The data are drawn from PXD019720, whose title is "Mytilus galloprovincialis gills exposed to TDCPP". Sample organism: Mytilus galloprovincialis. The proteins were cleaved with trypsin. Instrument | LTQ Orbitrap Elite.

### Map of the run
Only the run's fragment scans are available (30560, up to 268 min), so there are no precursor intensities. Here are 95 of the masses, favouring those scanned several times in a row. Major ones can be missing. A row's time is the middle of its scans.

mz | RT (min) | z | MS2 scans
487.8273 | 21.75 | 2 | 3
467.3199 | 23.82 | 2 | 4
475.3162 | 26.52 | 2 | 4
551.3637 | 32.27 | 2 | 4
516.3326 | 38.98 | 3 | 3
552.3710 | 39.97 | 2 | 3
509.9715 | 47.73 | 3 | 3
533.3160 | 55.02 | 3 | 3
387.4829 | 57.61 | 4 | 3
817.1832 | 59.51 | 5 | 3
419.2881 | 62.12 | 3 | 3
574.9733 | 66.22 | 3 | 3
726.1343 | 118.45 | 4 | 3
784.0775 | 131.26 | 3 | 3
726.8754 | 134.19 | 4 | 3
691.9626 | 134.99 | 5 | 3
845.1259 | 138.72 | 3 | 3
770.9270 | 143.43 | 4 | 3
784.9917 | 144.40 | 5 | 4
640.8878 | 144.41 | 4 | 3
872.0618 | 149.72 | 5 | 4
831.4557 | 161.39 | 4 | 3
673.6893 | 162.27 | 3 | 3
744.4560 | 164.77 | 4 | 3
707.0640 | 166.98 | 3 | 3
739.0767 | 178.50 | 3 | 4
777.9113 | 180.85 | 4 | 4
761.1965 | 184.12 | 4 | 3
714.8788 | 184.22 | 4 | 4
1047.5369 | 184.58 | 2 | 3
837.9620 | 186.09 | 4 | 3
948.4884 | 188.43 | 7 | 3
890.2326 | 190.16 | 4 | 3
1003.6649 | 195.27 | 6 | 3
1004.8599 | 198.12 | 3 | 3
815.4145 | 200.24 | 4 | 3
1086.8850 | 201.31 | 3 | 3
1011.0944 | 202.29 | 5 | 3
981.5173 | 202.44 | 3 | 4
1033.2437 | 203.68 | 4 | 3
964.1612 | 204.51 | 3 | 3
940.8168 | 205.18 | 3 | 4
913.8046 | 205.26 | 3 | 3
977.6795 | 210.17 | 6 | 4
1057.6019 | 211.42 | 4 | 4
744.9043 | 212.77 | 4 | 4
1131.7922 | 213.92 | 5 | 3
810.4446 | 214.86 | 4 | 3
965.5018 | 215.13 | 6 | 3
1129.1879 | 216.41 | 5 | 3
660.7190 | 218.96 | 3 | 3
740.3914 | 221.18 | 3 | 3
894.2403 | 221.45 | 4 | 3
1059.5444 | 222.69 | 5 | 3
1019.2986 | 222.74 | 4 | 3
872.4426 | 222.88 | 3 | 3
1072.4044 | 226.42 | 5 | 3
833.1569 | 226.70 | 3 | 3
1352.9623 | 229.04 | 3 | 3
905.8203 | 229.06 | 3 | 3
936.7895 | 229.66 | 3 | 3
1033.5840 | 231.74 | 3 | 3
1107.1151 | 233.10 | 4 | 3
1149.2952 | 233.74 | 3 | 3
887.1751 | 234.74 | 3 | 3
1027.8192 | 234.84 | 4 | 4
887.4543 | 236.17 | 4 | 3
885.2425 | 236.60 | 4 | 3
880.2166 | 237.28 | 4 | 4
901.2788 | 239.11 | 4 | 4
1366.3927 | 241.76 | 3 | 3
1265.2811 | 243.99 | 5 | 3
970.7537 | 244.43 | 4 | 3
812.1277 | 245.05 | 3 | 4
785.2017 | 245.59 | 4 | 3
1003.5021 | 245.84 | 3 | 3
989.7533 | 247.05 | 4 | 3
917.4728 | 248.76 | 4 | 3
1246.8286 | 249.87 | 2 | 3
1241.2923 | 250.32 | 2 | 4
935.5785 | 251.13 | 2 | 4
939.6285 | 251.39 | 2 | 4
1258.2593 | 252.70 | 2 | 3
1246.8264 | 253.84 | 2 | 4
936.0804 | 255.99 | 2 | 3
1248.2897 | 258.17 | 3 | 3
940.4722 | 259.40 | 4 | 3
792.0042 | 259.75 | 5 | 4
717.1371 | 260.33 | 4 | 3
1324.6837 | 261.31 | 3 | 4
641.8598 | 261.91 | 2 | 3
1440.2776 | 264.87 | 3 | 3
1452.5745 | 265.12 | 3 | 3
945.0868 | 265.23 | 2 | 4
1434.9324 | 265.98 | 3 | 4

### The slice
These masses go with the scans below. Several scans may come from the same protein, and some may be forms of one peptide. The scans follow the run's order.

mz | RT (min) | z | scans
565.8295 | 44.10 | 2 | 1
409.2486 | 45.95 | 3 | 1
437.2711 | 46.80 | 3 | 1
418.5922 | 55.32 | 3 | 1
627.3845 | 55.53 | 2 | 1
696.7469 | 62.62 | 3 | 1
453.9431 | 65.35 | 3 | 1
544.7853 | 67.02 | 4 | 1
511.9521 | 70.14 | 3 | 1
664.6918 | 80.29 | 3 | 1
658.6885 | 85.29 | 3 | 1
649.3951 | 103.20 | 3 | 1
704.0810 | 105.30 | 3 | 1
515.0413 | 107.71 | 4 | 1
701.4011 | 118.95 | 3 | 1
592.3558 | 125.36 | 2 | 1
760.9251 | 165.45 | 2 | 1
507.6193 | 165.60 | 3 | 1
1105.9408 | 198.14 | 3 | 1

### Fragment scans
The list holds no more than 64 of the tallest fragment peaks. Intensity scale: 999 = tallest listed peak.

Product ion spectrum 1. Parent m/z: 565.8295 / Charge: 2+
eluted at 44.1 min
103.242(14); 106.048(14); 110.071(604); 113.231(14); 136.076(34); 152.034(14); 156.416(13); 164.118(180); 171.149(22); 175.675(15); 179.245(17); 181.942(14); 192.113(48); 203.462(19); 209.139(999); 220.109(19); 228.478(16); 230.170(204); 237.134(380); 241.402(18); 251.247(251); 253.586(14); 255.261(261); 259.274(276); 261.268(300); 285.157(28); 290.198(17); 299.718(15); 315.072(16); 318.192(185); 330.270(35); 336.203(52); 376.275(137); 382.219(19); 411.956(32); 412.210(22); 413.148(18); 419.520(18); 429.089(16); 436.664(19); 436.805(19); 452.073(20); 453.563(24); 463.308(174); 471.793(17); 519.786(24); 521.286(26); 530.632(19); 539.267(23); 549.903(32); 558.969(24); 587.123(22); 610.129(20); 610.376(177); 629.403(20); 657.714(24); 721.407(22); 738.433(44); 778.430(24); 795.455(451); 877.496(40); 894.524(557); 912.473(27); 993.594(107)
Ranking:
* HVVGQFSK[TMT6plex] (prob. 0.99)
Peaks accounted for:
103.242(14) ?; 106.048(14) ?; 110.071(604) H immonium; 113.231(14) ?; 136.076(34) ?; 152.034(14) ?; 156.416(13) ?; 164.118(180) ?; 171.149(22) ?; 175.675(15) ?; 179.245(17) ?; 181.942(14) ?; 192.113(48) ?; 203.462(19) ?; 209.139(999) a2; 220.109(19) ?; 228.478(16) ?; 230.170(204) tag ion; 237.134(380) b2; 241.402(18) ?; 251.247(251) ?; 253.586(14) ?; 255.261(261) ?; 259.274(276) ?; 261.268(300) ?; 285.157(28) int. VGQ; 290.198(17) ?; 299.718(15) ?; 315.072(16) ?; 318.192(185) b3-H2O; 330.270(35) ?; 336.203(52) b3; 376.275(137) y1; 382.219(19) ?; 411.956(32) ?; 412.210(22) ?; 413.148(18) ?; 419.520(18) ?; 429.089(16) ?; 436.664(19) ?; 436.805(19) ?; 452.073(20) ?; 453.563(24) ?; 463.308(174) y2; 471.793(17) ?; 519.786(24) ?; 521.286(26) b5; 530.632(19) ?; 539.267(23) ?; 549.903(32) ?; 558.969(24) ?; 587.123(22) ?; 610.129(20) ?; 610.376(177) y3; 629.403(20) ?; 657.714(24) ?; 721.407(22) y4-NH3; 738.433(44) y4; 778.430(24) y5-NH3; 795.455(451) y5; 877.496(40) y6-NH3; 894.524(557) y6; 912.473(27) ?; 993.594(107) y7

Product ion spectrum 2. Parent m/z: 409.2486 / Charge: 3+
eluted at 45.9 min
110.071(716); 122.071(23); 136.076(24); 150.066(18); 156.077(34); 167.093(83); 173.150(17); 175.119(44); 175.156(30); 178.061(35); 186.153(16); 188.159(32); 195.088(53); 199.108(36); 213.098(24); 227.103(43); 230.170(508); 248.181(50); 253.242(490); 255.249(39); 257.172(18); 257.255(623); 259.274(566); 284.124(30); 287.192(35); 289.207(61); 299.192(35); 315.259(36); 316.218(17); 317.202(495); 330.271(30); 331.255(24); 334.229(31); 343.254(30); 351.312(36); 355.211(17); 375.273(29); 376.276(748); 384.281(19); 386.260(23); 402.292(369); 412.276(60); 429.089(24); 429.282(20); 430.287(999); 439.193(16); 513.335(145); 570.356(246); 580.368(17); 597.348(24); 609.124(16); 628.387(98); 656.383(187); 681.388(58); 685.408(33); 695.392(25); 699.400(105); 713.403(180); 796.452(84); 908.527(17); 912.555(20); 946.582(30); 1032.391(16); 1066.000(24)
Ranking:
* [TMT6plex]-SIPEGHK[TMT6plex] (prob. 0.99)
Peaks accounted for:
110.071(716) H immonium; 122.071(23) ?; 136.076(24) ?; 150.066(18) ?; 156.077(34) ?; 167.093(83) int. GH-CO; 173.150(17) ?; 175.119(44) ?; 175.156(30) ?; 178.061(35) ?; 186.153(16) ?; 188.159(32) ?; 195.088(53) int. GH; 199.108(36) int. PE-CO; 213.098(24) ?; 227.103(43) int. PE; 230.170(508) tag ion; 248.181(50) ?; 253.242(490) ?; 255.249(39) ?; 257.172(18) y2^2; 257.255(623) ?; 259.274(566) ?; 284.124(30) int. PEG; 287.192(35) ?; 289.207(61) a1; 299.192(35) ?; 315.259(36) ?; 316.218(17) ?; 317.202(495) b1; 330.271(30) ?; 331.255(24) ?; 334.229(31) ?; 343.254(30) ?; 351.312(36) ?; 355.211(17) ?; 375.273(29) ?; 376.276(748) y1; 384.281(19) ?; 386.260(23) ?; 402.292(369) a2; 412.276(60) b2-H2O; 429.089(24) ?; 429.282(20) ?; 430.287(999) b2; 439.193(16) ?; 513.335(145) y2; 570.356(246) y3; 580.368(17) ?; 597.348(24) ?; 609.124(16) ?; 628.387(98) a4; 656.383(187) b4; 681.388(58) y4-H2O; 685.408(33) a5; 695.392(25) b5-H2O; 699.400(105) y4; 713.403(180) b5; 796.452(84) y5; 908.527(17) ?; 912.555(20) ?; 946.582(30) ?; 1032.391(16) ?; 1066.000(24) ?

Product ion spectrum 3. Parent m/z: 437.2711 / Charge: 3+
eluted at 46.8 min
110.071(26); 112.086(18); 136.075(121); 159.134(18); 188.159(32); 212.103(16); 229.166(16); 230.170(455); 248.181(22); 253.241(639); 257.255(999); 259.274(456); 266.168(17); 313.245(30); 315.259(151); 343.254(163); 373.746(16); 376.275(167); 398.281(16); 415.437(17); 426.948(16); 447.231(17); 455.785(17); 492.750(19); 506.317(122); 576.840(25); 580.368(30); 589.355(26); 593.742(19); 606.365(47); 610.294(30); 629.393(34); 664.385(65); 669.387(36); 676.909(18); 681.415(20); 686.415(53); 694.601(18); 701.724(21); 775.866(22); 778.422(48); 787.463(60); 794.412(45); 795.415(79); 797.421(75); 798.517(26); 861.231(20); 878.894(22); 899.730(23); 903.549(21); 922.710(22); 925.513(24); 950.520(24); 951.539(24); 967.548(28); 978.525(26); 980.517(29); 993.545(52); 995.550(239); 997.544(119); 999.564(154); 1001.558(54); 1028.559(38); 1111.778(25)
Ranking:
* [TMT6plex]-IYTGNRK[TMT6plex] (prob. 0.80)
Peaks accounted for:
110.071(26) ?; 112.086(18) R-NH3 immonium; 136.075(121) Y immonium; 159.134(18) ?; 188.159(32) ?; 212.103(16) ?; 229.166(16) ?; 230.170(455) tag ion; 248.181(22) ?; 253.241(639) ?; 257.255(999) ?; 259.274(456) ?; 266.168(17) ?; 313.245(30) ?; 315.259(151) a1; 343.254(163) b1; 373.746(16) ?; 376.275(167) y1; 398.281(16) ?; 415.437(17) ?; 426.948(16) ?; 447.231(17) ?; 455.785(17) ?; 492.750(19) ?; 506.317(122) b2; 576.840(25) ?; 580.368(30) ?; 589.355(26) b3-H2O; 593.742(19) ?; 606.365(47) ?; 610.294(30) ?; 629.393(34) y3-NH3; 664.385(65) b4; 669.387(36) ?; 676.909(18) ?; 681.415(20) ?; 686.415(53) y4-NH3; 694.601(18) ?; 701.724(21) ?; 775.866(22) ?; 778.422(48) b5; 787.463(60) y5-NH3; 794.412(45) ?; 795.415(79) ?; 797.421(75) ?; 798.517(26) ?; 861.231(20) ?; 878.894(22) ?; 899.730(23) ?; 903.549(21) ?; 922.710(22) ?; 925.513(24) ?; 950.520(24) y6-NH3; 951.539(24) ?; 967.548(28) y6; 978.525(26) ?; 980.517(29) ?; 993.545(52) ?; 995.550(239) ?; 997.544(119) ?; 999.564(154) ?; 1001.558(54) ?; 1028.559(38) ?; 1111.778(25) ?

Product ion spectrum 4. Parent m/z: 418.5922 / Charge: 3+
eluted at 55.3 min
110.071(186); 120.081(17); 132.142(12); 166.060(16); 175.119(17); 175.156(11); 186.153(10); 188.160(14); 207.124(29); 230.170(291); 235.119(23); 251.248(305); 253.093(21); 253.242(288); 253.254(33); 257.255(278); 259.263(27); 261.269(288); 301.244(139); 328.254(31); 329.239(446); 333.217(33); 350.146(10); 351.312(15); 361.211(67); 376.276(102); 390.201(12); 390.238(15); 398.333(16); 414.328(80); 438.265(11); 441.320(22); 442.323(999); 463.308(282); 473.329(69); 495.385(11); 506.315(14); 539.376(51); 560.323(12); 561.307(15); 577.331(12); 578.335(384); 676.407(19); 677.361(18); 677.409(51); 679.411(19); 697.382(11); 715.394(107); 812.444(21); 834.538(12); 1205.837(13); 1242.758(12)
Ranking:
* [TMT6plex]-VLPHDSK[TMT6plex] (prob. 0.99)
Peaks accounted for:
110.071(186) H immonium; 120.081(17) ?; 132.142(12) ?; 166.060(16) ?; 175.119(17) ?; 175.156(11) ?; 186.153(10) ?; 188.160(14) ?; 207.124(29) int. PH-CO; 230.170(291) tag ion; 235.119(23) int. PH; 251.248(305) ?; 253.093(21) int. HD; 253.242(288) ?; 253.254(33) ?; 257.255(278) ?; 259.263(27) ?; 261.269(288) ?; 301.244(139) a1; 328.254(31) ?; 329.239(446) b1; 333.217(33) ?; 350.146(10) int. PHD; 351.312(15) ?; 361.211(67) ?; 376.276(102) y1; 390.201(12) ?; 390.238(15) ?; 398.333(16) ?; 414.328(80) a2; 438.265(11) ?; 441.320(22) ?; 442.323(999) b2; 463.308(282) y2; 473.329(69) ?; 495.385(11) ?; 506.315(14) ?; 539.376(51) b3; 560.323(12) y3-H2O; 561.307(15) y3-NH3; 577.331(12) ?; 578.335(384) y3; 676.407(19) ?; 677.361(18) ?; 677.409(51) ?; 679.411(19) ?; 697.382(11) y4-H2O; 715.394(107) y4; 812.444(21) y5; 834.538(12) ?; 1205.837(13) ?; 1242.758(12) ?

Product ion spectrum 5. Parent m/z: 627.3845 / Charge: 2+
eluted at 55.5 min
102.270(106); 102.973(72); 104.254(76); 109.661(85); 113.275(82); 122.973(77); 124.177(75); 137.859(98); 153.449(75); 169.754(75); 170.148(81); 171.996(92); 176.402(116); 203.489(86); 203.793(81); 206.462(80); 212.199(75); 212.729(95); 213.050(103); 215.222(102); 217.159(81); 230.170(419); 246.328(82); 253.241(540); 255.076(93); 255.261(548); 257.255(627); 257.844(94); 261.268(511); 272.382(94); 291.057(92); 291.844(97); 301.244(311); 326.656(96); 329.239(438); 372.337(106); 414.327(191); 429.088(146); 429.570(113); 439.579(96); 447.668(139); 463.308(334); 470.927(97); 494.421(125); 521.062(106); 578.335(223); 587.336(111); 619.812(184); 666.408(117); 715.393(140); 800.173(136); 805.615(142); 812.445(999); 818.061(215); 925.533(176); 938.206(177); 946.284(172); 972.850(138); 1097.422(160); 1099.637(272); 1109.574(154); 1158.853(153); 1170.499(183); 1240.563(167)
The same neutral mass as scan 4, in a different charge state and at about the same time. Shared peaks include that scan's b1, y2, y3, y4 and y5.
Ranking:
* [TMT6plex]-VLPHDSK[TMT6plex] (prob. 0.95)
Peaks accounted for:
102.270(106) ?; 102.973(72) ?; 104.254(76) ?; 109.661(85) ?; 113.275(82) ?; 122.973(77) ?; 124.177(75) ?; 137.859(98) ?; 153.449(75) ?; 169.754(75) ?; 170.148(81) ?; 171.996(92) ?; 176.402(116) ?; 203.489(86) ?; 203.793(81) ?; 206.462(80) ?; 212.199(75) ?; 212.729(95) ?; 213.050(103) ?; 215.222(102) ?; 217.159(81) ?; 230.170(419) tag ion; 246.328(82) ?; 253.241(540) ?; 255.076(93) ?; 255.261(548) ?; 257.255(627) ?; 257.844(94) ?; 261.268(511) ?; 272.382(94) ?; 291.057(92) ?; 291.844(97) ?; 301.244(311) a1; 326.656(96) ?; 329.239(438) b1; 372.337(106) ?; 414.327(191) a2; 429.088(146) ?; 429.570(113) ?; 439.579(96) ?; 447.668(139) ?; 463.308(334) y2; 470.927(97) ?; 494.421(125) ?; 521.062(106) ?; 578.335(223) y3; 587.336(111) ?; 619.812(184) ?; 666.408(117) ?; 715.393(140) y4; 800.173(136) ?; 805.615(142) ?; 812.445(999) y5; 818.061(215) ?; 925.533(176) y6; 938.206(177) ?; 946.284(172) ?; 972.850(138) ?; 1097.422(160) ?; 1099.637(272) ?; 1109.574(154) ?; 1158.853(153) ?; 1170.499(183) ?; 1240.563(167) ?

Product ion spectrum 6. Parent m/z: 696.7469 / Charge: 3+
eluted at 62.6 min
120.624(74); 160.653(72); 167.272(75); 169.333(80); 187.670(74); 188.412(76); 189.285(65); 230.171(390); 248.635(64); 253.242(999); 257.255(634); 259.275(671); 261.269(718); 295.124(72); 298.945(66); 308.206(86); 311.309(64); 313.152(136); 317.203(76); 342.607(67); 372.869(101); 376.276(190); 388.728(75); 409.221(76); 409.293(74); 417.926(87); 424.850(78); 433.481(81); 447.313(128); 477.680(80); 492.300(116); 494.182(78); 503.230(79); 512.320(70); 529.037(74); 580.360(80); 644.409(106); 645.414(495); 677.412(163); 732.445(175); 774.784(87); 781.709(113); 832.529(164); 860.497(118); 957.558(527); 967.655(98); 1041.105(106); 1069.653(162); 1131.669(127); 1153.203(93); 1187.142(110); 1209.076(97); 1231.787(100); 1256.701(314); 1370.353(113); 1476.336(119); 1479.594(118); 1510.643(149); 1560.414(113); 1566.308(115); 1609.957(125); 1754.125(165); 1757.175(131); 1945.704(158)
Ranking:
* [TMT6plex]-SASK[TMT6plex]PTTPQSPTAK[TMT6plex] (prob. 0.99)
Peaks accounted for:
120.624(74) ?; 160.653(72) ?; 167.272(75) ?; 169.333(80) ?; 187.670(74) ?; 188.412(76) ?; 189.285(65) ?; 230.171(390) tag ion; 248.635(64) ?; 253.242(999) ?; 257.255(634) ?; 259.275(671) ?; 261.269(718) ?; 295.124(72) ?; 298.945(66) ?; 308.206(86) ?; 311.309(64) ?; 313.152(136) int. PQS; 317.203(76) b1; 342.607(67) ?; 372.869(101) ?; 376.276(190) y1; 388.728(75) ?; 409.221(76) ?; 409.293(74) ?; 417.926(87) ?; 424.850(78) ?; 433.481(81) ?; 447.313(128) y2; 477.680(80) ?; 492.300(116) ?; 494.182(78) ?; 503.230(79) ?; 512.320(70) ?; 529.037(74) ?; 580.360(80) ?; 644.409(106) ?; 645.414(495) y4; 677.412(163) ?; 732.445(175) y5; 774.784(87) ?; 781.709(113) ?; 832.529(164) b4; 860.497(118) y6; 957.558(527) y7; 967.655(98) ?; 1041.105(106) ?; 1069.653(162) ?; 1131.669(127) b7; 1153.203(93) ?; 1187.142(110) ?; 1209.076(97) ?; 1231.787(100) ?; 1256.701(314) y10; 1370.353(113) ?; 1476.336(119) ?; 1479.594(118) ?; 1510.643(149) ?; 1560.414(113) ?; 1566.308(115) ?; 1609.957(125) ?; 1754.125(165) ?; 1757.175(131) ?; 1945.704(158) ?

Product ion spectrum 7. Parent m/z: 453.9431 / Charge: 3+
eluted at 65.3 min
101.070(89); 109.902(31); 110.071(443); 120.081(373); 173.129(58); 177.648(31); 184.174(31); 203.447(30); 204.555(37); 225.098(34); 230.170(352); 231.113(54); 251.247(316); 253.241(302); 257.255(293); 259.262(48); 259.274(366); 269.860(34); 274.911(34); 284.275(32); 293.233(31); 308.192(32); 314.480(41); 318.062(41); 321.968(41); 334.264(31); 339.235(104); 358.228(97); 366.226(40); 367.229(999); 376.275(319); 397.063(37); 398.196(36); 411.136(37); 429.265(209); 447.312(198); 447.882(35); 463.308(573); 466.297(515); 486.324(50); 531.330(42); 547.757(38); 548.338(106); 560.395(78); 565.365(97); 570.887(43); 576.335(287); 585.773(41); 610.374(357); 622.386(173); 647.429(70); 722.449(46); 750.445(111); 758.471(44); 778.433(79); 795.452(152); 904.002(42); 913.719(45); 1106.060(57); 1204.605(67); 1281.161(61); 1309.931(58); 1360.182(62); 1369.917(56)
Compared with scan 1, the neutral mass is about 229.16 Da heavier. The peaks in common include that scan's y1, y2, y3 and y5. Shifted by that mass: that scan's b2 to 466.297, b3 to 565.365, b5 to 750.445.
Ranking:
* [TMT6plex]-HVVGQFSK[TMT6plex] (prob. 0.99)
Peaks accounted for:
101.070(89) Q immonium; 109.902(31) ?; 110.071(443) H immonium; 120.081(373) F immonium; 173.129(58) ?; 177.648(31) ?; 184.174(31) ?; 203.447(30) ?; 204.555(37) ?; 225.098(34) ?; 230.170(352) tag ion; 231.113(54) ?; 251.247(316) ?; 253.241(302) ?; 257.255(293) ?; 259.262(48) ?; 259.274(366) ?; 269.860(34) ?; 274.911(34) ?; 284.275(32) ?; 293.233(31) ?; 308.192(32) ?; 314.480(41) ?; 318.062(41) ?; 321.968(41) ?; 334.264(31) ?; 339.235(104) a1; 358.228(97) ?; 366.226(40) ?; 367.229(999) b1; 376.275(319) y1; 397.063(37) ?; 398.196(36) ?; 411.136(37) ?; 429.265(209) ?; 447.312(198) ?; 447.882(35) ?; 463.308(573) y2; 466.297(515) b2; 486.324(50) ?; 531.330(42) ?; 547.757(38) ?; 548.338(106) ?; 560.395(78) ?; 565.365(97) b3; 570.887(43) ?; 576.335(287) ?; 585.773(41) ?; 610.374(357) y3; 622.386(173) b4; 647.429(70) ?; 722.449(46) a5; 750.445(111) b5; 758.471(44) ?; 778.433(79) y5-NH3; 795.452(152) y5; 904.002(42) ?; 913.719(45) ?; 1106.060(57) ?; 1204.605(67) ?; 1281.161(61) ?; 1309.931(58) ?; 1360.182(62) ?; 1369.917(56) ?

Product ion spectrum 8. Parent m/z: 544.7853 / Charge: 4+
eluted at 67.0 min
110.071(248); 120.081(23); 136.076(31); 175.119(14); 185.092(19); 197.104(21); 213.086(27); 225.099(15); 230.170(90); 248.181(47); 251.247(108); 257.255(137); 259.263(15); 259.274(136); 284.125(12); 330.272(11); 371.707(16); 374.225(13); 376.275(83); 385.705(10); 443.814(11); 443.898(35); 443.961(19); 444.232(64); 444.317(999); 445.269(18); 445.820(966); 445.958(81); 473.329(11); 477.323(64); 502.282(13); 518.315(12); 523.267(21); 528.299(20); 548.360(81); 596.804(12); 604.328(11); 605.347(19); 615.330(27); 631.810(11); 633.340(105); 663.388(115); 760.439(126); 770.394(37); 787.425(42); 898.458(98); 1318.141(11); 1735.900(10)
Ranking:
* [TMT6plex]-GSATSHQFFSHPDATK[TMT6plex] (prob. 0.99)
Peaks accounted for:
110.071(248) H immonium; 120.081(23) F immonium; 136.076(31) ?; 175.119(14) ?; 185.092(19) ?; 197.104(21) ?; 213.086(27) ?; 225.099(15) ?; 230.170(90) tag ion; 248.181(47) ?; 251.247(108) ?; 257.255(137) ?; 259.263(15) ?; 259.274(136) ?; 284.125(12) int. PDA; 330.272(11) ?; 371.707(16) ?; 374.225(13) b2; 376.275(83) y1; 385.705(10) b6^2; 443.814(11) ?; 443.898(35) ?; 443.961(19) ?; 444.232(64) ?; 444.317(999) ?; 445.269(18) ?; 445.820(966) ?; 445.958(81) ?; 473.329(11) ?; 477.323(64) y2; 502.282(13) ?; 518.315(12) ?; 523.267(21) b8^2; 528.299(20) b4-H2O; 548.360(81) y3; 596.804(12) b9^2; 604.328(11) ?; 605.347(19) a5; 615.330(27) b5-H2O; 631.810(11) ?; 633.340(105) b5; 663.388(115) y4; 760.439(126) y5; 770.394(37) b6; 787.425(42) ?; 898.458(98) b7; 1318.141(11) ?; 1735.900(10) ?

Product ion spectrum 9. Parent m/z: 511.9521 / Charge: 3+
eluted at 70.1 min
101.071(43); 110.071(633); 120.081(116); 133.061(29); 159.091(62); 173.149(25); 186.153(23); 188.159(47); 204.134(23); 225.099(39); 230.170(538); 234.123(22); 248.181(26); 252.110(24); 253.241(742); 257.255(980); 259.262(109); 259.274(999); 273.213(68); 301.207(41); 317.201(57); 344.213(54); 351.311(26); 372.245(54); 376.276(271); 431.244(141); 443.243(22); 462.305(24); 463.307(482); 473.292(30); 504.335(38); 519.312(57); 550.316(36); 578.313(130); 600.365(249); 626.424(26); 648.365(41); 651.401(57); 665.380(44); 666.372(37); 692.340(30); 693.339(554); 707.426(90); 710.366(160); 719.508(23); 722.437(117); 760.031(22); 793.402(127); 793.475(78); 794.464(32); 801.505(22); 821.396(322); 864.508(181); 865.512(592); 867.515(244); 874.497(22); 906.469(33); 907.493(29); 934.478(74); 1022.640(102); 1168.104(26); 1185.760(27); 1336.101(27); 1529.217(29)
Ranking:
* [TMT6plex]-NSFDQLHSK[TMT6plex] (prob. 0.99)
Peaks accounted for:
101.071(43) Q immonium; 110.071(633) H immonium; 120.081(116) F immonium; 133.061(29) ?; 159.091(62) ?; 173.149(25) ?; 186.153(23) ?; 188.159(47) ?; 204.134(23) ?; 225.099(39) ?; 230.170(538) tag ion; 234.123(22) ?; 248.181(26) ?; 252.110(24) ?; 253.241(742) ?; 257.255(980) ?; 259.262(109) ?; 259.274(999) ?; 273.213(68) ?; 301.207(41) ?; 317.201(57) ?; 344.213(54) b1; 351.311(26) ?; 372.245(54) ?; 376.276(271) y1; 431.244(141) b2; 443.243(22) ?; 462.305(24) ?; 463.307(482) y2; 473.292(30) ?; 504.335(38) ?; 519.312(57) ?; 550.316(36) a3; 578.313(130) b3; 600.365(249) y3; 626.424(26) ?; 648.365(41) ?; 651.401(57) ?; 665.380(44) ?; 666.372(37) ?; 692.340(30) ?; 693.339(554) b4; 707.426(90) ?; 710.366(160) ?; 719.508(23) ?; 722.437(117) ?; 760.031(22) ?; 793.402(127) a5; 793.475(78) ?; 794.464(32) ?; 801.505(22) ?; 821.396(322) b5; 864.508(181) ?; 865.512(592) ?; 867.515(244) ?; 874.497(22) ?; 906.469(33) ?; 907.493(29) ?; 934.478(74) b6; 1022.640(102) ?; 1168.104(26) ?; 1185.760(27) ?; 1336.101(27) ?; 1529.217(29) ?

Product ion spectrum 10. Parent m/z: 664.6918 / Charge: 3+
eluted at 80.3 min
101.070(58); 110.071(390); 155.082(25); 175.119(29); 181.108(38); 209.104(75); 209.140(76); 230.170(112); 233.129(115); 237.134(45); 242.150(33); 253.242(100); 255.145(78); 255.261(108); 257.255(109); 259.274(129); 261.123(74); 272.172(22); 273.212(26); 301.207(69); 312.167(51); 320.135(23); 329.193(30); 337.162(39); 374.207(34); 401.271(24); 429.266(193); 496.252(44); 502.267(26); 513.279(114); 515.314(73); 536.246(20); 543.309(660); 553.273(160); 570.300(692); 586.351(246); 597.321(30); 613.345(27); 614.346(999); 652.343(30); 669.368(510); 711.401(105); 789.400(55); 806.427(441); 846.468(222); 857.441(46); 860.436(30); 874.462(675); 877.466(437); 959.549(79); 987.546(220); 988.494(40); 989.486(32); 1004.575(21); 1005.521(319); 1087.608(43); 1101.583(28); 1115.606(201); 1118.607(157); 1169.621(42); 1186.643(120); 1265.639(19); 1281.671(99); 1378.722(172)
Ranking:
* [TMT6plex]-AQNAPYLQAHVGPSGPR (prob. 0.99)
Peaks accounted for:
101.070(58) Q immonium; 110.071(390) H immonium; 155.082(25) int. GP; 175.119(29) y1; 181.108(38) int. AH-CO; 209.104(75) int. AH; 209.140(76) int. HV-CO; 230.170(112) tag ion; 233.129(115) int. PY-CO; 237.134(45) int. HV; 242.150(33) int. LQ; 253.242(100) ?; 255.145(78) y2-NH3; 255.261(108) ?; 257.255(109) ?; 259.274(129) ?; 261.123(74) int. PY; 272.172(22) y2; 273.212(26) a1; 301.207(69) b1; 312.167(51) y3-NH3; 320.135(23) ?; 329.193(30) y3; 337.162(39) int. QAH; 374.207(34) int. PYL; 401.271(24) a2; 429.266(193) b2; 496.252(44) y5-NH3; 502.267(26) int. PYLQ; 513.279(114) y5; 515.314(73) a3; 536.246(20) ?; 543.309(660) b3; 553.273(160) y6-NH3; 570.300(692) y6; 586.351(246) a4; 597.321(30) b4-NH3; 613.345(27) ?; 614.346(999) b4; 652.343(30) y7-NH3; 669.368(510) y7; 711.401(105) b5; 789.400(55) y8-NH3; 806.427(441) y8; 846.468(222) a6; 857.441(46) b6-NH3; 860.436(30) y9-NH3; 874.462(675) b6; 877.466(437) y9; 959.549(79) a7; 987.546(220) b7; 988.494(40) y10-NH3; 989.486(32) ?; 1004.575(21) ?; 1005.521(319) y10; 1087.608(43) a8; 1101.583(28) y11-NH3; 1115.606(201) b8; 1118.607(157) y11; 1169.621(42) b9-NH3; 1186.643(120) b9; 1265.639(19) ?; 1281.671(99) y12; 1378.722(172) y13

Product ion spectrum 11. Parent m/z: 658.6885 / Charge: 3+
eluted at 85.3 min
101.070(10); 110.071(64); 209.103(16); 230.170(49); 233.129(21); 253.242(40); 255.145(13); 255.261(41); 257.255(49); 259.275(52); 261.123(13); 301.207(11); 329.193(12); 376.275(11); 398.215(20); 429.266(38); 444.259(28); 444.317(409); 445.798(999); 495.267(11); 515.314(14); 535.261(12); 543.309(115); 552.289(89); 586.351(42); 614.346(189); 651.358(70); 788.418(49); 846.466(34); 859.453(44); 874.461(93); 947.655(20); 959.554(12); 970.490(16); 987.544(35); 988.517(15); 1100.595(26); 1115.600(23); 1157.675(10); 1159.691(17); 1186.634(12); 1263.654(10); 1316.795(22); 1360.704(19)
Against scan 10, the neutral mass is about 18.01 Da lighter. Recurring here: scan 10's b2, b3, b4, b6, b7, b8, b9 and y3. Shifted by that mass: scan 10's y5 to 495.267, y6 to 552.289, y7 to 651.358, y8 to 788.418, y9 to 859.453.
Ranking:
* [TMT6plex]-AQNAPYLQAHVGPS[Dehydrated]GPR (prob. 0.90)
Peaks accounted for:
101.070(10) Q immonium; 110.071(64) H immonium; 209.103(16) ?; 230.170(49) tag ion; 233.129(21) ?; 253.242(40) ?; 255.145(13) y2-NH3; 255.261(41) ?; 257.255(49) ?; 259.275(52) ?; 261.123(13) ?; 301.207(11) b1; 329.193(12) y3; 376.275(11) ?; 398.215(20) y4; 429.266(38) b2; 444.259(28) ?; 444.317(409) ?; 445.798(999) ?; 495.267(11) y5; 515.314(14) a3; 535.261(12) y6-NH3; 543.309(115) b3; 552.289(89) y6; 586.351(42) a4; 614.346(189) b4; 651.358(70) y7; 788.418(49) y8; 846.466(34) a6; 859.453(44) y9; 874.461(93) b6; 947.655(20) ?; 959.554(12) a7; 970.490(16) y10-NH3; 987.544(35) b7; 988.517(15) ?; 1100.595(26) y11; 1115.600(23) b8; 1157.675(10) ?; 1159.691(17) ?; 1186.634(12) b9; 1263.654(10) y12; 1316.795(22) ?; 1360.704(19) y13

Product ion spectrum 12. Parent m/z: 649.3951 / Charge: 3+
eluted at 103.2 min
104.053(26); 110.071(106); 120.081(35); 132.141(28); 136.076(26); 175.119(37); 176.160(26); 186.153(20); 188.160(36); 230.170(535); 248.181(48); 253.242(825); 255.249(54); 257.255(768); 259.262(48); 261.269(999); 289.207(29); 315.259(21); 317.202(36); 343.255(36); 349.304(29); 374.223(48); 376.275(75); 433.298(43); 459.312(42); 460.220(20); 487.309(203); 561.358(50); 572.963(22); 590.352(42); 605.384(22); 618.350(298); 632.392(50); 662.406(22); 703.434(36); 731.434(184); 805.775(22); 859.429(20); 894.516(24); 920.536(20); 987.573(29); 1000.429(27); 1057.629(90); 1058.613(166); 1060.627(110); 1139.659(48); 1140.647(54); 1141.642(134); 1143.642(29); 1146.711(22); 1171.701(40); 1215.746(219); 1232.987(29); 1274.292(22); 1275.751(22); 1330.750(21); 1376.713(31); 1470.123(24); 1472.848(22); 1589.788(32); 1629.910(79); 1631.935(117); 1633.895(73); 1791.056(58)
Ranking:
* [TMT6plex]-SGLMIPEK[TMT6plex]AQGK[TMT6plex] (prob. 0.99)
Peaks accounted for:
104.053(26) M immonium; 110.071(106) ?; 120.081(35) ?; 132.141(28) ?; 136.076(26) ?; 175.119(37) ?; 176.160(26) ?; 186.153(20) ?; 188.160(36) ?; 230.170(535) tag ion; 248.181(48) ?; 253.242(825) ?; 255.249(54) ?; 257.255(768) ?; 259.262(48) ?; 261.269(999) ?; 289.207(29) a1; 315.259(21) ?; 317.202(36) b1; 343.255(36) ?; 349.304(29) ?; 374.223(48) b2; 376.275(75) y1; 433.298(43) y2; 459.312(42) a3; 460.220(20) ?; 487.309(203) b3; 561.358(50) y3; 572.963(22) ?; 590.352(42) a4; 605.384(22) ?; 618.350(298) b4; 632.392(50) y4; 662.406(22) ?; 703.434(36) a5; 731.434(184) b5; 805.775(22) ?; 859.429(20) ?; 894.516(24) ?; 920.536(20) ?; 987.573(29) ?; 1000.429(27) ?; 1057.629(90) ?; 1058.613(166) ?; 1060.627(110) ?; 1139.659(48) ?; 1140.647(54) ?; 1141.642(134) ?; 1143.642(29) ?; 1146.711(22) ?; 1171.701(40) ?; 1215.746(219) y7; 1232.987(29) ?; 1274.292(22) ?; 1275.751(22) ?; 1330.750(21) ?; 1376.713(31) ?; 1470.123(24) ?; 1472.848(22) ?; 1589.788(32) ?; 1629.910(79) ?; 1631.935(117) ?; 1633.895(73) ?; 1791.056(58) ?

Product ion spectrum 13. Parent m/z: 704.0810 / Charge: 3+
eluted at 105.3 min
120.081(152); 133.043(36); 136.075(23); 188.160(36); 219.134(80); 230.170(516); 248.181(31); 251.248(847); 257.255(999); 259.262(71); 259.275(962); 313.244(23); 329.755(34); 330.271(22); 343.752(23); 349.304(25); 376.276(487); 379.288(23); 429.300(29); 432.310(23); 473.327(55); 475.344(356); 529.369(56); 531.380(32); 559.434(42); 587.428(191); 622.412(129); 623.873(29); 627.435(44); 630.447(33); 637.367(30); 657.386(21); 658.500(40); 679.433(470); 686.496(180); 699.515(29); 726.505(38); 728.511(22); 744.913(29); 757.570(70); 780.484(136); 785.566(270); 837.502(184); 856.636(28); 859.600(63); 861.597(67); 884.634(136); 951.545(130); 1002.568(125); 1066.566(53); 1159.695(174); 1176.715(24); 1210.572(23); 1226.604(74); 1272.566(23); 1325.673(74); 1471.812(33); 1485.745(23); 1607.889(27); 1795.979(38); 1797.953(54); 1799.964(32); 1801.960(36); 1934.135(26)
Ranking:
* [TMT6plex]-K[TMT6plex]VVVC[Carbamidomethyl]DNGTGFVK[TMT6plex] (prob. 0.99)
Peaks accounted for:
120.081(152) F immonium; 133.043(36) C(cam) immonium; 136.075(23) ?; 188.160(36) ?; 219.134(80) ?; 230.170(516) tag ion; 248.181(31) ?; 251.248(847) ?; 257.255(999) ?; 259.262(71) ?; 259.275(962) ?; 313.244(23) ?; 329.755(34) ?; 330.271(22) ?; 343.752(23) b2^2; 349.304(25) ?; 376.276(487) y1; 379.288(23) ?; 429.300(29) ?; 432.310(23) ?; 473.327(55) ?; 475.344(356) y2; 529.369(56) ?; 531.380(32) ?; 559.434(42) a1; 587.428(191) b1; 622.412(129) y3; 623.873(29) ?; 627.435(44) ?; 630.447(33) ?; 637.367(30) b7^2; 657.386(21) ?; 658.500(40) a2; 679.433(470) y4; 686.496(180) b2; 699.515(29) ?; 726.505(38) ?; 728.511(22) ?; 744.913(29) b10^2; 757.570(70) a3; 780.484(136) y5; 785.566(270) b3; 837.502(184) y6; 856.636(28) a4; 859.600(63) ?; 861.597(67) ?; 884.634(136) b4; 951.545(130) y7; 1002.568(125) ?; 1066.566(53) y8; 1159.695(174) b6; 1176.715(24) ?; 1210.572(23) ?; 1226.604(74) y9; 1272.566(23) ?; 1325.673(74) y10; 1471.812(33) ?; 1485.745(23) ?; 1607.889(27) ?; 1795.979(38) ?; 1797.953(54) ?; 1799.964(32) ?; 1801.960(36) ?; 1934.135(26) ?

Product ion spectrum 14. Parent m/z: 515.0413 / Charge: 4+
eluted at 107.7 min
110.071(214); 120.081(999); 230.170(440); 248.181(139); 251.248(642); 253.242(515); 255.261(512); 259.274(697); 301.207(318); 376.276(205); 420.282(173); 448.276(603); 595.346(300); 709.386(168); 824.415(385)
Ranking:
* [TMT6plex]-AFFNDFSEHK[TMT6plex]K[TMT6plex] (prob. 0.99)
Peaks accounted for:
110.071(214) H immonium; 120.081(999) F immonium; 230.170(440) tag ion; 248.181(139) ?; 251.248(642) ?; 253.242(515) ?; 255.261(512) ?; 259.274(697) ?; 301.207(318) b1; 376.276(205) y1; 420.282(173) a2; 448.276(603) b2; 595.346(300) b3; 709.386(168) b4; 824.415(385) b5

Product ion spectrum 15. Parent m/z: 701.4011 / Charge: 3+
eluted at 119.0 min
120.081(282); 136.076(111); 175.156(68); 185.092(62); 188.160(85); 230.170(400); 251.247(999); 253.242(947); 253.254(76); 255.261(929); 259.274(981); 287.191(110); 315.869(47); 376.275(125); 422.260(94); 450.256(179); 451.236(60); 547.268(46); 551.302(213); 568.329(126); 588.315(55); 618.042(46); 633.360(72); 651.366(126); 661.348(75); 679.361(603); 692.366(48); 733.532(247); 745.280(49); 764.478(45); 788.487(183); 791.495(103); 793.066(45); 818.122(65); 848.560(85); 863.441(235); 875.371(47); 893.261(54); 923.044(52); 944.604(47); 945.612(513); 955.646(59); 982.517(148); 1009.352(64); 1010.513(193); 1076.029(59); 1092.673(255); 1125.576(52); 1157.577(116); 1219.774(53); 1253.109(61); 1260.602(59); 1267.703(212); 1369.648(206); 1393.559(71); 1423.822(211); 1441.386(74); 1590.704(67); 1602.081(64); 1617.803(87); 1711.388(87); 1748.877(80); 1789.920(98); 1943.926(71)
Ranking:
* [TMT6plex]-GYTQPSFFPDK[TMT6plex]K[TMT6plex] (prob. 0.99)
Peaks accounted for:
120.081(282) F immonium; 136.076(111) Y immonium; 175.156(68) ?; 185.092(62) ?; 188.160(85) ?; 230.170(400) tag ion; 251.247(999) ?; 253.242(947) ?; 253.254(76) ?; 255.261(929) ?; 259.274(981) ?; 287.191(110) b1; 315.869(47) ?; 376.275(125) y1; 422.260(94) a2; 450.256(179) b2; 451.236(60) ?; 547.268(46) ?; 551.302(213) b3; 568.329(126) ?; 588.315(55) ?; 618.042(46) ?; 633.360(72) ?; 651.366(126) a4; 661.348(75) b4-H2O; 679.361(603) b4; 692.366(48) ?; 733.532(247) y2; 745.280(49) ?; 764.478(45) ?; 788.487(183) ?; 791.495(103) ?; 793.066(45) ?; 818.122(65) ?; 848.560(85) y3; 863.441(235) b6; 875.371(47) ?; 893.261(54) ?; 923.044(52) ?; 944.604(47) ?; 945.612(513) y4; 955.646(59) ?; 982.517(148) a7; 1009.352(64) ?; 1010.513(193) b7; 1076.029(59) ?; 1092.673(255) y5; 1125.576(52) ?; 1157.577(116) b8; 1219.774(53) ?; 1253.109(61) ?; 1260.602(59) ?; 1267.703(212) ?; 1369.648(206) b10; 1393.559(71) ?; 1423.822(211) y8; 1441.386(74) ?; 1590.704(67) ?; 1602.081(64) ?; 1617.803(87) ?; 1711.388(87) ?; 1748.877(80) ?; 1789.920(98) ?; 1943.926(71) ?

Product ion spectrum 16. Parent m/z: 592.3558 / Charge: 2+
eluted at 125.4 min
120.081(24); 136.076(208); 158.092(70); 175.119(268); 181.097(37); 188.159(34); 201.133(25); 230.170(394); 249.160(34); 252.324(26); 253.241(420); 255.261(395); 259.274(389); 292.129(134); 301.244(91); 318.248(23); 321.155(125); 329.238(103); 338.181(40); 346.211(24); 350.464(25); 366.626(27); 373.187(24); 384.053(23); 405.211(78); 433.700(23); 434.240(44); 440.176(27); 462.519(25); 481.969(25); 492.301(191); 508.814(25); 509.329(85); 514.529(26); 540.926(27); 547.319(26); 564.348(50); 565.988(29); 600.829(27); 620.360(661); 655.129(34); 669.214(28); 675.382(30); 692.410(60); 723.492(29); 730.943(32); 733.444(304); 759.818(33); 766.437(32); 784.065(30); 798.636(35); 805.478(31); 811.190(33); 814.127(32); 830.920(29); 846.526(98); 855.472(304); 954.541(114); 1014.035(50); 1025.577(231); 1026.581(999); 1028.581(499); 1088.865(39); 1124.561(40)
Ranking:
* [TMT6plex]-VYQILYR (prob. 0.99)
Peaks accounted for:
120.081(24) ?; 136.076(208) Y immonium; 158.092(70) y1-NH3; 175.119(268) y1; 181.097(37) ?; 188.159(34) ?; 201.133(25) ?; 230.170(394) tag ion; 249.160(34) ?; 252.324(26) ?; 253.241(420) ?; 255.261(395) ?; 259.274(389) ?; 292.129(134) ?; 301.244(91) a1; 318.248(23) ?; 321.155(125) y2-NH3; 329.238(103) b1; 338.181(40) y2; 346.211(24) ?; 350.464(25) ?; 366.626(27) ?; 373.187(24) ?; 384.053(23) ?; 405.211(78) int. YQI; 433.700(23) ?; 434.240(44) y3-NH3; 440.176(27) ?; 462.519(25) ?; 481.969(25) ?; 492.301(191) b2; 508.814(25) ?; 509.329(85) ?; 514.529(26) ?; 540.926(27) ?; 547.319(26) y4-NH3; 564.348(50) y4; 565.988(29) ?; 600.829(27) ?; 620.360(661) b3; 655.129(34) ?; 669.214(28) ?; 675.382(30) y5-NH3; 692.410(60) y5; 723.492(29) ?; 730.943(32) ?; 733.444(304) b4; 759.818(33) ?; 766.437(32) ?; 784.065(30) ?; 798.636(35) ?; 805.478(31) ?; 811.190(33) ?; 814.127(32) ?; 830.920(29) ?; 846.526(98) b5; 855.472(304) y6; 954.541(114) ?; 1014.035(50) ?; 1025.577(231) ?; 1026.581(999) ?; 1028.581(499) ?; 1088.865(39) ?; 1124.561(40) ?

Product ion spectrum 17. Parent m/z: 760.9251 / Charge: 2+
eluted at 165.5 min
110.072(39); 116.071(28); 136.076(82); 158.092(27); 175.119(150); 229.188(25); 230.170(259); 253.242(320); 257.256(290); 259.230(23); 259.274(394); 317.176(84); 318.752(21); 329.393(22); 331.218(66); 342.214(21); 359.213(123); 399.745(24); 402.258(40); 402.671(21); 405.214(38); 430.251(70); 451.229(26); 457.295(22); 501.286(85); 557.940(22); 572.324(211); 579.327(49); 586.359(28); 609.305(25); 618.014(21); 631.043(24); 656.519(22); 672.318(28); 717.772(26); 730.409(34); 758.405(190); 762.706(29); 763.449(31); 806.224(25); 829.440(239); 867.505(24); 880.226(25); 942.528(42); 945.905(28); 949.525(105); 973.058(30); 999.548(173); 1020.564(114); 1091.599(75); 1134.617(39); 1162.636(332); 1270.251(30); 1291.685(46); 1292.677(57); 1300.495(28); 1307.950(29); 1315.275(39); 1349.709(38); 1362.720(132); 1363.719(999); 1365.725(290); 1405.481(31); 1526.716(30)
Ranking:
* [TMT6plex]-EAAAWALGYIAR (prob. 0.99)
Peaks accounted for:
110.072(39) ?; 116.071(28) ?; 136.076(82) Y immonium; 158.092(27) y1-NH3; 175.119(150) y1; 229.188(25) ?; 230.170(259) tag ion; 253.242(320) ?; 257.256(290) ?; 259.230(23) ?; 259.274(394) ?; 317.176(84) ?; 318.752(21) ?; 329.393(22) ?; 331.218(66) a1; 342.214(21) y3-NH3; 359.213(123) b1; 399.745(24) ?; 402.258(40) a2; 402.671(21) ?; 405.214(38) int. ALGY; 430.251(70) b2; 451.229(26) ?; 457.295(22) ?; 501.286(85) b3; 557.940(22) ?; 572.324(211) b4; 579.327(49) y5; 586.359(28) ?; 609.305(25) ?; 618.014(21) ?; 631.043(24) ?; 656.519(22) ?; 672.318(28) ?; 717.772(26) ?; 730.409(34) a5; 758.405(190) b5; 762.706(29) ?; 763.449(31) y7; 806.224(25) ?; 829.440(239) b6; 867.505(24) ?; 880.226(25) ?; 942.528(42) b7; 945.905(28) ?; 949.525(105) y8; 973.058(30) ?; 999.548(173) b8; 1020.564(114) y9; 1091.599(75) y10; 1134.617(39) ?; 1162.636(332) y11; 1270.251(30) ?; 1291.685(46) ?; 1292.677(57) ?; 1300.495(28) ?; 1307.950(29) ?; 1315.275(39) ?; 1349.709(38) ?; 1362.720(132) ?; 1363.719(999) ?; 1365.725(290) ?; 1405.481(31) ?; 1526.716(30) ?

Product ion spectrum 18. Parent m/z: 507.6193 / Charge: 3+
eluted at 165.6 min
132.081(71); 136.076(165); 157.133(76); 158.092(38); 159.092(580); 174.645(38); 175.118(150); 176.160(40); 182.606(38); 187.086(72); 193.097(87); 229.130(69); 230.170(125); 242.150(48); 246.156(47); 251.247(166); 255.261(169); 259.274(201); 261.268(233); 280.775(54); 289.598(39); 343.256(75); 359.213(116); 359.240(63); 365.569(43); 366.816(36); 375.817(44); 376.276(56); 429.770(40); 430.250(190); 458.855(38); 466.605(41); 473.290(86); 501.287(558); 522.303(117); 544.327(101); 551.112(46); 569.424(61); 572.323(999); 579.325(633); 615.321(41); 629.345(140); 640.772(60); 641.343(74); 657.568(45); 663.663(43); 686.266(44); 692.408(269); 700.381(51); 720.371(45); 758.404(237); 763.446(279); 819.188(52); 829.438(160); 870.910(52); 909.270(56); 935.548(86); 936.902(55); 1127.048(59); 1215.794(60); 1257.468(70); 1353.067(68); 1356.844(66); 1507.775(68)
Same neutral mass as scan 17, in a different charge state and at about the same time. Recurring here: that scan's b2, b3, b4, b5, b6, y1, y5 and y7.
Ranking:
* [TMT6plex]-EAAAWALGYIAR (prob. 0.99)
Peaks accounted for:
132.081(71) ?; 136.076(165) Y immonium; 157.133(76) ?; 158.092(38) y1-NH3; 159.092(580) W immonium; 174.645(38) ?; 175.118(150) y1; 176.160(40) ?; 182.606(38) ?; 187.086(72) ?; 193.097(87) ?; 229.130(69) y2-NH3; 230.170(125) tag ion; 242.150(48) int. ALG; 246.156(47) y2; 251.247(166) ?; 255.261(169) ?; 259.274(201) ?; 261.268(233) ?; 280.775(54) ?; 289.598(39) ?; 343.256(75) ?; 359.213(116) b1; 359.240(63) y3; 365.569(43) ?; 366.816(36) ?; 375.817(44) ?; 376.276(56) ?; 429.770(40) ?; 430.250(190) b2; 458.855(38) ?; 466.605(41) ?; 473.290(86) a3; 501.287(558) b3; 522.303(117) y4; 544.327(101) a4; 551.112(46) ?; 569.424(61) ?; 572.323(999) b4; 579.325(633) y5; 615.321(41) ?; 629.345(140) ?; 640.772(60) ?; 641.343(74) ?; 657.568(45) ?; 663.663(43) ?; 686.266(44) ?; 692.408(269) y6; 700.381(51) ?; 720.371(45) ?; 758.404(237) b5; 763.446(279) y7; 819.188(52) ?; 829.438(160) b6; 870.910(52) ?; 909.270(56) ?; 935.548(86) ?; 936.902(55) ?; 1127.048(59) ?; 1215.794(60) ?; 1257.468(70) ?; 1353.067(68) ?; 1356.844(66) ?; 1507.775(68) ?

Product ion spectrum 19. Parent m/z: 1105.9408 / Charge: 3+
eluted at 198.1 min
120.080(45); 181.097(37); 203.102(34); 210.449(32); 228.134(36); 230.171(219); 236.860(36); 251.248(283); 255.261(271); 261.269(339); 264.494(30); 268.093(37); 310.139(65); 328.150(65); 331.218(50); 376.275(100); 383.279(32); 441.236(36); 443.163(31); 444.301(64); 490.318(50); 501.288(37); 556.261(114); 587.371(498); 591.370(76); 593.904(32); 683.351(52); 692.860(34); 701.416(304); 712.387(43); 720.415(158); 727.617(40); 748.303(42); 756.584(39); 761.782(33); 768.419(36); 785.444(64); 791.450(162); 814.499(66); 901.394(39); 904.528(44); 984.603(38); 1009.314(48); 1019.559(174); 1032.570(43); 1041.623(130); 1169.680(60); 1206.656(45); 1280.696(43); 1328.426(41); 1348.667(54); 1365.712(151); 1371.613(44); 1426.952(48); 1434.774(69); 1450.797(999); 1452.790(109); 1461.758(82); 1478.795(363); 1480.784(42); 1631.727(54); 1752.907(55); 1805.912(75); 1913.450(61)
Ranking:
* [TMT6plex]-GLNRDQFTFGIPTELDIGAGGLINPNK[TMT6plex] (prob. 0.90)
Peaks accounted for:
120.080(45) F immonium; 181.097(37) ?; 203.102(34) ?; 210.449(32) ?; 228.134(36) int. GGL; 230.171(219) tag ion; 236.860(36) ?; 251.248(283) ?; 255.261(271) ?; 261.269(339) ?; 264.494(30) ?; 268.093(37) ?; 310.139(65) int. PTE-H2O; 328.150(65) int. PTE; 331.218(50) ?; 376.275(100) y1; 383.279(32) ?; 441.236(36) int. IPTE; 443.163(31) ?; 444.301(64) ?; 490.318(50) y2; 501.288(37) ?; 556.261(114) int. PTELD; 587.371(498) y3; 591.370(76) ?; 593.904(32) ?; 683.351(52) ?; 692.860(34) ?; 701.416(304) y4; 712.387(43) ?; 720.415(158) ?; 727.617(40) ?; 748.303(42) ?; 756.584(39) ?; 761.782(33) ?; 768.419(36) b5-NH3; 785.444(64) b5; 791.450(162) ?; 814.499(66) y5; 901.394(39) ?; 904.528(44) ?; 984.603(38) y7; 1009.314(48) ?; 1019.559(174) ?; 1032.570(43) ?; 1041.623(130) y8; 1169.680(60) y10; 1206.656(45) ?; 1280.696(43) ?; 1328.426(41) ?; 1348.667(54) ?; 1365.712(151) b10; 1371.613(44) ?; 1426.952(48) ?; 1434.774(69) ?; 1450.797(999) a11; 1452.790(109) ?; 1461.758(82) b11-NH3; 1478.795(363) b11; 1480.784(42) ?; 1631.727(54) ?; 1752.907(55) ?; 1805.912(75) ?; 1913.450(61) ?

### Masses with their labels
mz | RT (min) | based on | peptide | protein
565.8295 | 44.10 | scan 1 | HVVGQFSK[TMT6plex] | Sperm-associated antigen 6 (A0A8B6GL71)
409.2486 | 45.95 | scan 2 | [TMT6plex]-SIPEGHK[TMT6plex] | Signal recognition particle subunit SRP68 (A0A8B6H4W1)
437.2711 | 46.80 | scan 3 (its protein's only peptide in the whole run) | [TMT6plex]-IYTGNRK[TMT6plex] (uncertain) | Transglutaminase 1 (A0A8B6F541), if the peptide is right (rests on one peptide)
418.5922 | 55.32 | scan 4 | [TMT6plex]-VLPHDSK[TMT6plex] | Sperm-associated antigen 6 (A0A8B6GL71)
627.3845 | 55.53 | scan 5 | [TMT6plex]-VLPHDSK[TMT6plex] | Sperm-associated antigen 6 (A0A8B6GL71)
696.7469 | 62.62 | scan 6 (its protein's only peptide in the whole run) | [TMT6plex]-SASK[TMT6plex]PTTPQSPTAK[TMT6plex] | La-related protein 1 (A0A8B6HTX5) (rests on one peptide)
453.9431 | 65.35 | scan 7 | [TMT6plex]-HVVGQFSK[TMT6plex] | Sperm-associated antigen 6 (A0A8B6GL71)
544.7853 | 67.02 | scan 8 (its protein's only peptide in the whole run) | [TMT6plex]-GSATSHQFFSHPDATK[TMT6plex] | Chitin-binding type-2 domain-containing protein (A0A8B6FD55) (rests on one peptide)
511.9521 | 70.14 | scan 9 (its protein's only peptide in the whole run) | [TMT6plex]-NSFDQLHSK[TMT6plex] | Uncharacterized protein (A0A8B6GID5) (rests on one peptide)
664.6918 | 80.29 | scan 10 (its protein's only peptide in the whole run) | [TMT6plex]-AQNAPYLQAHVGPSGPR | Collagen, type II, alpha (A0A8B6FD83) (rests on one peptide)
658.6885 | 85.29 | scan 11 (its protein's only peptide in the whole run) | [TMT6plex]-AQNAPYLQAHVGPS[Dehydrated]GPR | Collagen, type II, alpha (A0A8B6FD83) (rests on one peptide)
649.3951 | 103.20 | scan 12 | [TMT6plex]-SGLMIPEK[TMT6plex]AQGK[TMT6plex] | 10 kDa heat shock protein, mitochondrial (A0A8B6GRZ3)
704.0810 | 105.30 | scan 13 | [TMT6plex]-K[TMT6plex]VVVC[Carbamidomethyl]DNGTGFVK[TMT6plex] | Actin-related protein 2 (A0A8B6EGI0)
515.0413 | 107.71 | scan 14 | [TMT6plex]-AFFNDFSEHK[TMT6plex]K[TMT6plex] | Sulfhydryl light chain (A0A8B6H183)
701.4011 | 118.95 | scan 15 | [TMT6plex]-GYTQPSFFPDK[TMT6plex]K[TMT6plex] | EF-hand domain-containing protein (A0A8B6FRA0)
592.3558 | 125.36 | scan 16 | [TMT6plex]-VYQILYR | Sulfhydryl light chain (A0A8B6H183)
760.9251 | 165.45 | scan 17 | [TMT6plex]-EAAAWALGYIAR | Sperm-associated antigen 6 (A0A8B6GL71)
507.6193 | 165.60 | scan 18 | [TMT6plex]-EAAAWALGYIAR | Sperm-associated antigen 6 (A0A8B6GL71)
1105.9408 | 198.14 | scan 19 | [TMT6plex]-GLNRDQFTFGIPTELDIGAGGLINPNK[TMT6plex] | EF-hand domain-containing protein (A0A8B6FRA0)

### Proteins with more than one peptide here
- Scans 1, 4, 5, 7, 17 and 18: 3 peptides of Sperm-associated antigen 6 (MGAL_10B072896, A0A8B6GL71). These scans cover residues 143-154 and 431-445 of its 507 residues.
- Scans 14 and 16: 2 peptides of Sulfhydryl light chain (MGAL_10B058084, A0A8B6H183). These scans cover residues 39-49 and 59-65 of its 190 residues.
- Scans 15 and 19: 2 peptides of EF-hand domain-containing protein (MGAL_10B085288, A0A8B6FRA0). These scans cover residues 147-173 and 205-216 of its 589 residues.